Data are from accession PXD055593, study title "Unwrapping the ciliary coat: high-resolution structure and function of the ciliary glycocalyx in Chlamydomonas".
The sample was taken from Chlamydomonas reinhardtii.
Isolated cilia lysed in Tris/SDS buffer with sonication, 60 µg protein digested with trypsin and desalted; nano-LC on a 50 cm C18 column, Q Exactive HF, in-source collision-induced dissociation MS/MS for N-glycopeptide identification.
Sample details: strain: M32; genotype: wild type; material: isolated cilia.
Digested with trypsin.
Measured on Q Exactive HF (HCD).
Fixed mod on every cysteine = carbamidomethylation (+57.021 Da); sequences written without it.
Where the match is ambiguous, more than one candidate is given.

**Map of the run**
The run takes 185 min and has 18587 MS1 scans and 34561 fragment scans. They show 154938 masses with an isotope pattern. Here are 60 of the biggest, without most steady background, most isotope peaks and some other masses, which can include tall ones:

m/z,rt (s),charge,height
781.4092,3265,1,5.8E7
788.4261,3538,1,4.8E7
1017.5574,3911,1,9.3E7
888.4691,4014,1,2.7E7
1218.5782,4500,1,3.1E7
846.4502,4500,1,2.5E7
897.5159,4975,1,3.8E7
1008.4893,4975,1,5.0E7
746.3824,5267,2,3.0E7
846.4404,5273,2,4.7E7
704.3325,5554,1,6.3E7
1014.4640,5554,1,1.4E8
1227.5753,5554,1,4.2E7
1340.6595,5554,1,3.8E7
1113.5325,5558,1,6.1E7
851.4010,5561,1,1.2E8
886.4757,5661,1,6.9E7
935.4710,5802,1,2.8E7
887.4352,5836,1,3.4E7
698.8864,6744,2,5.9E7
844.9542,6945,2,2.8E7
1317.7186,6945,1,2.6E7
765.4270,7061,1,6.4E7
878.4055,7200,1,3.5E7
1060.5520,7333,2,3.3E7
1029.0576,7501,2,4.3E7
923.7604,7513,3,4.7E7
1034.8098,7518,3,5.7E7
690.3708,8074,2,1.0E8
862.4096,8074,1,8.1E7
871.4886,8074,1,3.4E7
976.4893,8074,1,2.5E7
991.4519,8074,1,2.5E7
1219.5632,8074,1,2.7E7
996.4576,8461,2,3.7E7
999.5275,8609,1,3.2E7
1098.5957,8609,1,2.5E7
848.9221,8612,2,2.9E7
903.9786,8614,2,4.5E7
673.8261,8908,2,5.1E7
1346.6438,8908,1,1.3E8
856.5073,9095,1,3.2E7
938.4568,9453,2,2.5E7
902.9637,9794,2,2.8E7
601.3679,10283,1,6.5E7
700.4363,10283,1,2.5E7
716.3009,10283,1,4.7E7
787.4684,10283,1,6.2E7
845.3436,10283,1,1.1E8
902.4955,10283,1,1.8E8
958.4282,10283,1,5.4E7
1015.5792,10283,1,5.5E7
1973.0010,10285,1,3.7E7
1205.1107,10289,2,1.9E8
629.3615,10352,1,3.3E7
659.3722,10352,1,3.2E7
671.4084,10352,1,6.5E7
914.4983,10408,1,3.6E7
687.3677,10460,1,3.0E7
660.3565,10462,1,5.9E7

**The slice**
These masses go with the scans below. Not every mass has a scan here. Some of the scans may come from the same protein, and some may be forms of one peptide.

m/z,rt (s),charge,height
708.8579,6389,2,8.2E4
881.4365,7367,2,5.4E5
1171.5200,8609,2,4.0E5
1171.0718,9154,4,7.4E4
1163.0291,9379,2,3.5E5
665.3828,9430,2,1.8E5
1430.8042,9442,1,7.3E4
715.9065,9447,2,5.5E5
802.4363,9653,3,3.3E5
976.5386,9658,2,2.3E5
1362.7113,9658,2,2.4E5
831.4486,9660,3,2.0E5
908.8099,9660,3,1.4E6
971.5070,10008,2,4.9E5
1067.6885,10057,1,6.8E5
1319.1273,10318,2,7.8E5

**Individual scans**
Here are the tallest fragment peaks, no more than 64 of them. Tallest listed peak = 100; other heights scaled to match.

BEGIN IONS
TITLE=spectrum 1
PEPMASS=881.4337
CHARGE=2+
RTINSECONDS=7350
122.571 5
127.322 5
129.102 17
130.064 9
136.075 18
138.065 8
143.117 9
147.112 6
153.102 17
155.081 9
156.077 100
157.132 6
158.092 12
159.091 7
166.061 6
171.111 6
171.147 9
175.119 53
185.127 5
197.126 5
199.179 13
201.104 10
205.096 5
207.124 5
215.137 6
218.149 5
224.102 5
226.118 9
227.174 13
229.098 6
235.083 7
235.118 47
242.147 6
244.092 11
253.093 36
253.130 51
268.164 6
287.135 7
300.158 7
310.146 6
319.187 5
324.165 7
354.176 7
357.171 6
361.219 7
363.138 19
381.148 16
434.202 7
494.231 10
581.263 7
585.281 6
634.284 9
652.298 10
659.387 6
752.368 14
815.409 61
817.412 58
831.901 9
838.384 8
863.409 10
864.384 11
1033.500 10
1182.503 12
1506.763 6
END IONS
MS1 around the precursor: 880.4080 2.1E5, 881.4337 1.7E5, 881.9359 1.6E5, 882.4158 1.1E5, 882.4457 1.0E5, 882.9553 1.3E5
Candidate: HDQLSAWTAGDIITPH
Est. probability: 0.99
Could also be: n/a
Protein: Dynein alpha chain, flagellar outer arm (ODA11, Q39610)
Interpreted peaks: 138.07 y1-H2O+; 156.08 y1+; 159.09 immonium W; 235.08 b2-H2O+; 235.12 y2-H2O+; 244.09 internal-AGD; 253.09 b2+; 253.13 y2+; 354.18 y3+; 363.14 b3-H2O+; 381.15 b3+; 494.23 b4+; 581.26 b5+; 634.28 b6-H2O+; 652.30 b6+; 838.38 b7+; 1182.50 b11+

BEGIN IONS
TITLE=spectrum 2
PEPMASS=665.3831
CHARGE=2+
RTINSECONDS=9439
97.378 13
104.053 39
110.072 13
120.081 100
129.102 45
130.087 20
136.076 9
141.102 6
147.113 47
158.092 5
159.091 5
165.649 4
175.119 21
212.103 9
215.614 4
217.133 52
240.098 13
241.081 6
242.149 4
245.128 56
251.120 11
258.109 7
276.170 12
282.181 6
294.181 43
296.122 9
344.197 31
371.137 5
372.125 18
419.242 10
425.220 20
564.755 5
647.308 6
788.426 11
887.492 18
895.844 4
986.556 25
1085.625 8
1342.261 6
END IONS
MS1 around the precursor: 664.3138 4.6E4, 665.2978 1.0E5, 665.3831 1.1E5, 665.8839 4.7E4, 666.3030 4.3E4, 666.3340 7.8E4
Candidate: PFVVVALQEATR
Est. probability: 0.99
Could also be: n/a
Protein: Dynein alpha chain, flagellar outer arm (ODA11, Q39610)
Interpreted peaks: 120.08 immonium F; 158.09 y1-NH3+; 175.12 y1+; 217.13 a2+; 240.10 internal-QE-H2O; 242.15 internal-LQ; 245.13 b2+; 258.11 internal-QE; 276.17 y2+; 344.20 b3+; 788.43 y7+; 887.49 y8+; 986.56 y9+; 1085.63 y10+

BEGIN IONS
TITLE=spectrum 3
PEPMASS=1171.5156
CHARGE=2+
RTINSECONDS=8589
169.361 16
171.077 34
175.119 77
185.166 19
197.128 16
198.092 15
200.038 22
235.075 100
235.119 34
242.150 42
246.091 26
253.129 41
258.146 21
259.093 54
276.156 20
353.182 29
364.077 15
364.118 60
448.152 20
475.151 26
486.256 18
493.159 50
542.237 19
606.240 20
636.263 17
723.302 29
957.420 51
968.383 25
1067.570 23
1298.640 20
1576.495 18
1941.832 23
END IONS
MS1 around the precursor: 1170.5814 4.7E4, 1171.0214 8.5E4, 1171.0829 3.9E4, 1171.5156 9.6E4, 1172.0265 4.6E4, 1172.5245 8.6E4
Candidate: SM[+15.9949]EELQ[+0.9840]LGLDGALNMSDNMEK
Est. probability: 0.55
Could also be: SM[+15.9949]EELQLGLDGALNMSDNMEK via the M+1 peak (confidence 0.30)
A deamidated peptide is hard to tell from a heavier isotope of the unmodified one.
Protein: Dynein alpha chain, flagellar outer arm (ODA11, Q39610)
Interpreted peaks (top candidate): 171.08 b2-CH4SO+; 235.08 b2+; 242.15 internal-GAL; 258.15 y2-H2O+; 276.16 y2+; 364.12 b3+; 448.15 internal-NMSD; 475.15 b4-H2O+; 493.16 b4+; 606.24 b5+; 636.26 y5+; 723.30 y6+; 968.38 y8+

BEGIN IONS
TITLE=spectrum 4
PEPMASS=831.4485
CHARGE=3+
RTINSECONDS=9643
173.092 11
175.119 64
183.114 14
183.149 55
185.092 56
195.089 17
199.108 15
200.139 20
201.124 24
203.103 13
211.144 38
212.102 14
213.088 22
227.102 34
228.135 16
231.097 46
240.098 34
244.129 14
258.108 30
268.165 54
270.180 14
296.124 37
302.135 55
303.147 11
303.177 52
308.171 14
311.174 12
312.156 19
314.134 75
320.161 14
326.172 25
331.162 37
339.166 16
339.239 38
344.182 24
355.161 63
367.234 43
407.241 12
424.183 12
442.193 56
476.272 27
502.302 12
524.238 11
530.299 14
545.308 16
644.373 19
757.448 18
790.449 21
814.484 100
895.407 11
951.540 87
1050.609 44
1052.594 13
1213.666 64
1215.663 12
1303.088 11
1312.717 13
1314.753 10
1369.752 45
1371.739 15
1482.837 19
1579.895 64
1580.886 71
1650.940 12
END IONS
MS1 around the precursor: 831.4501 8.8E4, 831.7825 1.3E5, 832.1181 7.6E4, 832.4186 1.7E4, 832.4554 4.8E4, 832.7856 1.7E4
Candidate: SPEQVTEAAPLGVYVHGLVLEGAR
Est. probability: 0.99
Could also be: n/a
Protein: Dynein alpha chain, flagellar outer arm (ODA11, Q39610)
Interpreted peaks: 175.12 y1+; 183.11 internal-VT-H2O; 183.15 internal-PL-CO; 185.09 b2+; 195.09 internal-HG; 199.11 internal-PE-CO; 200.14 internal-QV-CO; 201.12 internal-VT; 203.10 internal-TE-CO; 211.14 internal-PL; 213.09 internal-TE-H2O; 227.10 internal-PE; 228.14 internal-QV; 231.10 internal-TE; 240.10 internal-EQ-H2O; 258.11 internal-EQ; 268.17 internal-PLG; 270.18 internal-LGV; 296.12 b3-H2O+; 302.14 internal-TEA; 303.18 y3+; 308.17 internal-HGL; 314.13 b3+; 320.16 internal-GVY; 355.16 internal-PEQ; 367.23 internal-PLGV; 407.24 internal-VHGL; 424.18 b4-H2O+; 442.19 b4+; 476.27 y9++; 524.24 b5-NH3+; 530.30 internal-PLGVY; 545.31 y5+; 644.37 y6+; 757.45 y7+; 790.45 y15++; 814.48 y8+; 895.41 b9-H2O+; 951.54 y9+; 1050.61 y10+; 1213.67 y11+; 1312.72 y12+; 1369.75 y13+; 1482.84 y14+; 1579.90 y15+; 1580.89 y15+ 13C; 1650.94 y16+

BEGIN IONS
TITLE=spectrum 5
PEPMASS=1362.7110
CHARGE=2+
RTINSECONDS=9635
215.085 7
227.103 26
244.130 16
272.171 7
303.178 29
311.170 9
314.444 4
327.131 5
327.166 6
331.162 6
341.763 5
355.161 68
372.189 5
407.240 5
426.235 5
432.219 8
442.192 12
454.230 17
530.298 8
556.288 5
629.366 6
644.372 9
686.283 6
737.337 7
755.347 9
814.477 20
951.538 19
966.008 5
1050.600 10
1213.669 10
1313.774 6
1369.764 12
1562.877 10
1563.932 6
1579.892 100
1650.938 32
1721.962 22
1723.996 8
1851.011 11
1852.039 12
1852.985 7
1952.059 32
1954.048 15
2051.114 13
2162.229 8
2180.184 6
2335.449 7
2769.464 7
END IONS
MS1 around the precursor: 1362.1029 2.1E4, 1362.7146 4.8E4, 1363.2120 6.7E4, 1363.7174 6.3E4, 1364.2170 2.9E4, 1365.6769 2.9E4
Compared with scan 4, this peptide measures about 232.08 Da heavier. Shared peaks include scan 4's y6+, y8+, y9+, y10+, y11+, y13+, y15+ and y16+.
Candidate: MTSPEQVTEAAPLGVYVHGLVLEGAR
Est. probability: 0.99
Could also be: n/a
Protein: Dynein alpha chain, flagellar outer arm (ODA11, Q39610)
Interpreted peaks: 215.09 b2-H2O+; 227.10 internal-PE; 303.18 y3+; 355.16 internal-PEQ; 407.24 internal-VHGL; 432.22 y4+; 442.19 internal-SPEQ; 454.23 internal-PEQV; 530.30 internal-PLGVY; 629.37 internal-PLGVYV; 644.37 y6+; 755.35 b7-H2O+; 814.48 y8+; 951.54 y9+; 1050.60 y10+; 1213.67 y11+; 1369.76 y13+; 1562.88 y15-NH3+; 1579.89 y15+; 1650.94 y16+; 1721.96 y17+; 1851.01 y18+; 1952.06 y19+; 2051.11 y20+

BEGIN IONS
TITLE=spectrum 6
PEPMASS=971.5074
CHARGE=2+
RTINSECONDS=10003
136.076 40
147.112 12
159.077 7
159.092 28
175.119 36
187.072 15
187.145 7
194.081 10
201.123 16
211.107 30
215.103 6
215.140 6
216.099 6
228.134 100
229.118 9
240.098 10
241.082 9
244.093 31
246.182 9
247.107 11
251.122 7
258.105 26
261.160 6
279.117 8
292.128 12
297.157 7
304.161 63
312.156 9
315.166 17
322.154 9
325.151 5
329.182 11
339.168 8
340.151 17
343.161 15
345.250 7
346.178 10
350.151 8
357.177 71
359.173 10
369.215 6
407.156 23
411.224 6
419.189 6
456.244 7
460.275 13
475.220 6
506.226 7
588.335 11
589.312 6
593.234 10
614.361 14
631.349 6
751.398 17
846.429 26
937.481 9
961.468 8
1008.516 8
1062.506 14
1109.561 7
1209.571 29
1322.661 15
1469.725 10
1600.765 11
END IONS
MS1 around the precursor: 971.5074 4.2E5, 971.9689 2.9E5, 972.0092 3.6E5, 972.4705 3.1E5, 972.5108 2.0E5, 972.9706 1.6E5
Candidate: VQEVYTLTAWYQDVVK
Est. probability: 0.99
Could also be: n/a
Protein: Dynein alpha chain, flagellar outer arm (ODA11, Q39610)
Interpreted peaks: 136.08 immonium Y; 147.11 y1+; 159.09 immonium W; 187.15 internal-TL-CO; 201.12 internal-EV-CO; 211.11 b2-NH3+; 215.10 internal-DV; 215.14 internal-TL; 228.13 b2+; 229.12 internal-EV; 246.18 y2+; 292.13 internal-YQ; 322.15 internal-WY-CO; 329.18 a3+; 339.17 b3-H2O+; 340.15 b3-NH3+; 345.25 y3+; 350.15 internal-WY; 357.18 b3+; 359.17 internal-TAW; 407.16 internal-YQD; 456.24 b4+; 460.28 y4+; 506.23 internal-YQDV; 588.34 y5+; 593.23 internal-WYQD; 751.40 y6+; 937.48 y7+; 1008.52 y8+; 1109.56 y9+; 1469.73 y12-NH3+
Probable second peptide in the scan: GEGVMFLFTDSQIVDER/2 at m/z 971.97, with 175.12 y1+; 187.07 b2+; 244.09 b3+; 304.16 y2+; 343.16 b4+; 419.19 y3+; 846.43 y7+; 1062.51 y9+; 1209.57 y10+; 1322.66 y11+; 1600.77 y13+

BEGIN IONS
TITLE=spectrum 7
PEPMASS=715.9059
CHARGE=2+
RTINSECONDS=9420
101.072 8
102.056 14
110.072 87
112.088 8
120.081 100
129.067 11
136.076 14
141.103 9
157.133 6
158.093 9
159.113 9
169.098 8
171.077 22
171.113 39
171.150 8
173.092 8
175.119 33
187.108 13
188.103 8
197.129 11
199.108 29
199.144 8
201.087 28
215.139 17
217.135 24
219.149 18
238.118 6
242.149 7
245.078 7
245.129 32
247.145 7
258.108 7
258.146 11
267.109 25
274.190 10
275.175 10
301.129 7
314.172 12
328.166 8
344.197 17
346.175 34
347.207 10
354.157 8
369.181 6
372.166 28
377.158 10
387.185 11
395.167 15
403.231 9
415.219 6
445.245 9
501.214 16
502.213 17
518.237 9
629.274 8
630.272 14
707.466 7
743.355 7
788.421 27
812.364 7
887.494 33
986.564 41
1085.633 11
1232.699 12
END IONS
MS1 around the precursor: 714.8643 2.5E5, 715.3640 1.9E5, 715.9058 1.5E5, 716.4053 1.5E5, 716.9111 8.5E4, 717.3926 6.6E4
Against scan 2, the neutral mass is about 101.05 Da heavier. Shared peaks include that scan's y1+, y7+, y8+, y9+ and y10+. Moved by the same mass: scan 2's b2+ to 346.18 (b3+ here), b3+ to 445.25 (b4+ here).
Candidate: TPFVVVALQEATR
Est. probability: 0.99
Could also be: n/a
Protein: Dynein alpha chain, flagellar outer arm (ODA11, Q39610)
Interpreted peaks: 101.07 immonium Q; 102.06 immonium E; 112.09 immonium R-NH3; 120.08 immonium F; 158.09 y1-NH3+; 171.11 a2+; 175.12 y1+; 199.11 b2+; 328.17 b3-H2O+; 344.20 internal-PFV; 346.18 b3+; 347.21 y3+; 445.25 b4+; 788.42 y7+; 887.49 y8+; 986.56 y9+; 1085.63 y10+; 1232.70 y11+

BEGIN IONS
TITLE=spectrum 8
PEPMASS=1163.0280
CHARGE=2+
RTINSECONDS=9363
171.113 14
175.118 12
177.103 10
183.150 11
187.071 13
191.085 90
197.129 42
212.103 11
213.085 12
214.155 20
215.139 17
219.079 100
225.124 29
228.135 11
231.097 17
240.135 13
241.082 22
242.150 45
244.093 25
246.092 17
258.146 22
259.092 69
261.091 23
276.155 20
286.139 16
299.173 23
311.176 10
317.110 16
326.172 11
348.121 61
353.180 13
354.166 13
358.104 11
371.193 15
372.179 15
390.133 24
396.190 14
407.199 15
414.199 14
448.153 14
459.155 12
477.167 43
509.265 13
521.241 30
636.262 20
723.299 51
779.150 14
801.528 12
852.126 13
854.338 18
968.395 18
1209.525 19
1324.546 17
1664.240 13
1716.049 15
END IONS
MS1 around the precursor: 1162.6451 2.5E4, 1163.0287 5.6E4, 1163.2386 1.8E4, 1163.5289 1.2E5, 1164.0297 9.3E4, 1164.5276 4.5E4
Candidate: SMEELQLGLDGALNMSDNMEK
Est. probability: 0.99
Could also be: n/a
Protein: Dynein alpha chain, flagellar outer arm (ODA11, Q39610)
Interpreted peaks: 171.11 internal-LG; 191.09 a2+; 214.16 internal-LQ-CO; 219.08 b2+; 228.14 internal-LN; 231.10 internal-EE-CO; 241.08 internal-EE-H2O; 242.15 internal-LQ; 244.09 internal-DGA; 246.09 internal-NM; 258.15 y2-H2O+; 259.09 internal-EE; 261.09 internal-ME; 276.16 y2+; 286.14 internal-GLD; 299.17 internal-QLG; 317.11 internal-SDN; 348.12 b3+; 353.18 internal-ELQ-H2O; 354.17 internal-EEL-H2O; 371.19 internal-ELQ; 372.18 internal-EEL; 390.13 internal-MEE; 407.20 y3+; 448.15 internal-NMSD; 459.16 b4-H2O+; 477.17 b4+; 521.24 y4+; 636.26 y5+; 723.30 y6+; 854.34 y7+; 968.40 y8+; 1209.53 y11+; 1324.55 y12+

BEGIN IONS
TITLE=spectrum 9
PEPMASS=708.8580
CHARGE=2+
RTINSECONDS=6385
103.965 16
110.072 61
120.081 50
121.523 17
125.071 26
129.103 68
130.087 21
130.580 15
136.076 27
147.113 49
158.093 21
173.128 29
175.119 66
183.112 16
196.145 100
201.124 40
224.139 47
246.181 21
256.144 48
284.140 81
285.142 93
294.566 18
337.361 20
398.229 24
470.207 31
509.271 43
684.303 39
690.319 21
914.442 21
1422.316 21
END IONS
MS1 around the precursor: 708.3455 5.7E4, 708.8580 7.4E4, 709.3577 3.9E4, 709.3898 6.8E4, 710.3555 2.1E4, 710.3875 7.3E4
Candidate: unknown

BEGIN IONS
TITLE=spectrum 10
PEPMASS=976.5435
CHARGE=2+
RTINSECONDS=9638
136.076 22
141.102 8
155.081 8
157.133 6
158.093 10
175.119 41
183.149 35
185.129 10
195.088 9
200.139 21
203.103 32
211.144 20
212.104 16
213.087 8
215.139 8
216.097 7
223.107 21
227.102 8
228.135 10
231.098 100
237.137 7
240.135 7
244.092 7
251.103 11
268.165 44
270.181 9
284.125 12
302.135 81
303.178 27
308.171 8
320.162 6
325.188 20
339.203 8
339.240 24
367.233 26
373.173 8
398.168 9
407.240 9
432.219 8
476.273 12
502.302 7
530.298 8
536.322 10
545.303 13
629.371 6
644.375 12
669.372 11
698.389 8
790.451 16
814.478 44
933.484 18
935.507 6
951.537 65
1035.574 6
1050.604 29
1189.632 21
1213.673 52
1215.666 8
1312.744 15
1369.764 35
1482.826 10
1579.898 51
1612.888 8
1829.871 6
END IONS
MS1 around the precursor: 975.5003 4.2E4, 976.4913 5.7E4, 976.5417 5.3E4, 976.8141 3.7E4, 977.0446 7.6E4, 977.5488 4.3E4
Compared with scan 4, the neutral mass is about 540.25 Da lighter. Recurring here: that scan's y9+, y9++, y10+, y11+, y12+, y13+, y15+ and y15++.
Candidate: TEAAPLGVYVHGLVLEGAR
Est. probability: 0.99
Could also be: n/a
Protein: Dynein alpha chain, flagellar outer arm (ODA11, Q39610)
Interpreted peaks: 136.08 immonium Y; 158.09 y1-NH3+; 175.12 y1+; 183.15 internal-PL-CO; 195.09 internal-HG; 203.10 a2+; 211.14 internal-PL; 213.09 b2-H2O+; 231.10 b2+; 237.14 internal-VH; 240.14 internal-AAP; 268.17 internal-PLG; 270.18 internal-LGV; 284.13 b3-H2O+; 302.14 b3+; 303.18 y3+; 308.17 internal-HGL; 320.16 internal-GVY; 339.20 internal-APLG; 367.23 internal-PLGV; 373.17 b4+; 407.24 internal-VHGL; 432.22 y4+; 476.27 y9++; 530.30 internal-PLGVY; 545.30 y5+; 644.38 y6+; 790.45 y15++; 814.48 y8+; 951.54 y9+; 1050.60 y10+; 1213.67 y11+; 1312.74 y12+; 1369.76 y13+; 1579.90 y15+

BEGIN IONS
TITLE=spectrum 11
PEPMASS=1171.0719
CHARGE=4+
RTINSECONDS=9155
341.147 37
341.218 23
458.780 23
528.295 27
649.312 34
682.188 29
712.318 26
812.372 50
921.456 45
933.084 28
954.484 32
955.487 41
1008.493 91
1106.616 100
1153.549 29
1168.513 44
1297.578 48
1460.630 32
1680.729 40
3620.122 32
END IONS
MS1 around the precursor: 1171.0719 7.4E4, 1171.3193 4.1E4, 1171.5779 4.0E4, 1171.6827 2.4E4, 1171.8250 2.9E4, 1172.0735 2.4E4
Candidate: DSKPNELHPAMPVLQVKPVTADQFNLEGYYECPVYTNMQR via the M+2 peak
Est. probability: 0.45
Could also be: DSKPNELHPAMPVLQVKPVTADQFN[+0.9840]LEGYYECPVYTNMQR via the M+1 peak (confidence 0.10)
A deamidated peptide is hard to tell from a heavier isotope of the unmodified one.
Protein: Dynein alpha chain, flagellar outer arm (ODA11, Q39610), if the peptide is right
Interpreted peaks (top candidate): 341.15 internal-PNE; 341.22 internal-VLQ; 649.31 y5+; 812.37 y6+; 921.46 b8+; 1008.49 y8+; 1168.51 y9+; 1297.58 y10+; 1460.63 y11+; 1680.73 y13+

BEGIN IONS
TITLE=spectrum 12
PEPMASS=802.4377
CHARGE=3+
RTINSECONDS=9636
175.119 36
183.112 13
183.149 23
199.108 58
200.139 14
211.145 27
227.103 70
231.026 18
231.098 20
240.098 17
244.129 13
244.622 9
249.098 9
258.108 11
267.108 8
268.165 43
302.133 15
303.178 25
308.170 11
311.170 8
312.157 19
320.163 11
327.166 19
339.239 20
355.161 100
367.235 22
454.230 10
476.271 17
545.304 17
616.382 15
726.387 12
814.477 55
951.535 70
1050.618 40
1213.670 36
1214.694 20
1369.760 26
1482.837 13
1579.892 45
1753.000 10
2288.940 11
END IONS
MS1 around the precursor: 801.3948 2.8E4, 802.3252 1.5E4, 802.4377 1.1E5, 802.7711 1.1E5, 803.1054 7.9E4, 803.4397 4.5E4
Compared with scan 4, this peptide measures about 87.03 Da lighter. Shared peaks include scan 4's y5+, y8+, y9+, y9++, y11+, y13+, y14+ and y15+. Shifted by that mass: that scan's b3+ to 227.10 (b2+ here), b4+ to 355.16 (b3+ here).
Candidate: PEQVTEAAPLGVYVHGLVLEGAR
Est. probability: 0.99
Could also be: n/a
Protein: Dynein alpha chain, flagellar outer arm (ODA11, Q39610)
Interpreted peaks: 175.12 y1+; 183.15 internal-PL-CO; 199.11 a2+; 211.15 internal-PL; 227.10 b2+; 231.10 internal-TE; 240.10 internal-EQ-H2O; 258.11 internal-EQ; 268.17 internal-PLG; 302.13 internal-TEA; 303.18 y3+; 308.17 internal-HGL; 320.16 internal-GVY; 327.17 a3+; 355.16 b3+; 367.24 internal-PLGV; 454.23 b4+; 476.27 y9++; 545.30 y5+; 814.48 y8+; 951.54 y9+; 1213.67 y11+; 1369.76 y13+; 1482.84 y14+; 1579.89 y15+

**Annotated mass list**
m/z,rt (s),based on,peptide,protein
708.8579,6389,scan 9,unknown,-
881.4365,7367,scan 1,HDQLSAWTAGDIITPH,ODA11
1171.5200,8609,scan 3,SM[+15.9949]EELQ[+0.9840]LGLDGALNMSDNMEK (uncertain),ODA11
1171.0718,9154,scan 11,DSKPNELHPAMPVLQVKPVTADQFNLEGYYECPVYTNMQR via the M+2 peak (only a guess),"ODA11, if the peptide is right"
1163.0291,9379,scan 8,SMEELQLGLDGALNMSDNMEK,ODA11
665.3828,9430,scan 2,PFVVVALQEATR,ODA11
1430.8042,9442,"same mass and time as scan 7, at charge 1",TPFVVVALQEATR,ODA11
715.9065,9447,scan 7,TPFVVVALQEATR,ODA11
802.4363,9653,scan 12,PEQVTEAAPLGVYVHGLVLEGAR,ODA11
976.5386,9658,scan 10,TEAAPLGVYVHGLVLEGAR,ODA11
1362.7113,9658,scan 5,MTSPEQVTEAAPLGVYVHGLVLEGAR,ODA11
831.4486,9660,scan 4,SPEQVTEAAPLGVYVHGLVLEGAR,ODA11
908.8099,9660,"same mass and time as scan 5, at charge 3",MTSPEQVTEAAPLGVYVHGLVLEGAR,ODA11
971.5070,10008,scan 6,VQEVYTLTAWYQDVVK,ODA11
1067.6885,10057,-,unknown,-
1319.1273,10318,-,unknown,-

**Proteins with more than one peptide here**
- Scans 1, 2, 3, 4, 5, 6, 7, 8, 10 and 12: 9 peptides of Dynein alpha chain, flagellar outer arm (ODA11, Q39610). These scans cover residues 4250-4262, 4273-4293, 4315-4330, 4332-4347 and 4388-4413 of its 4499 residues. Scan 11 may belong here too.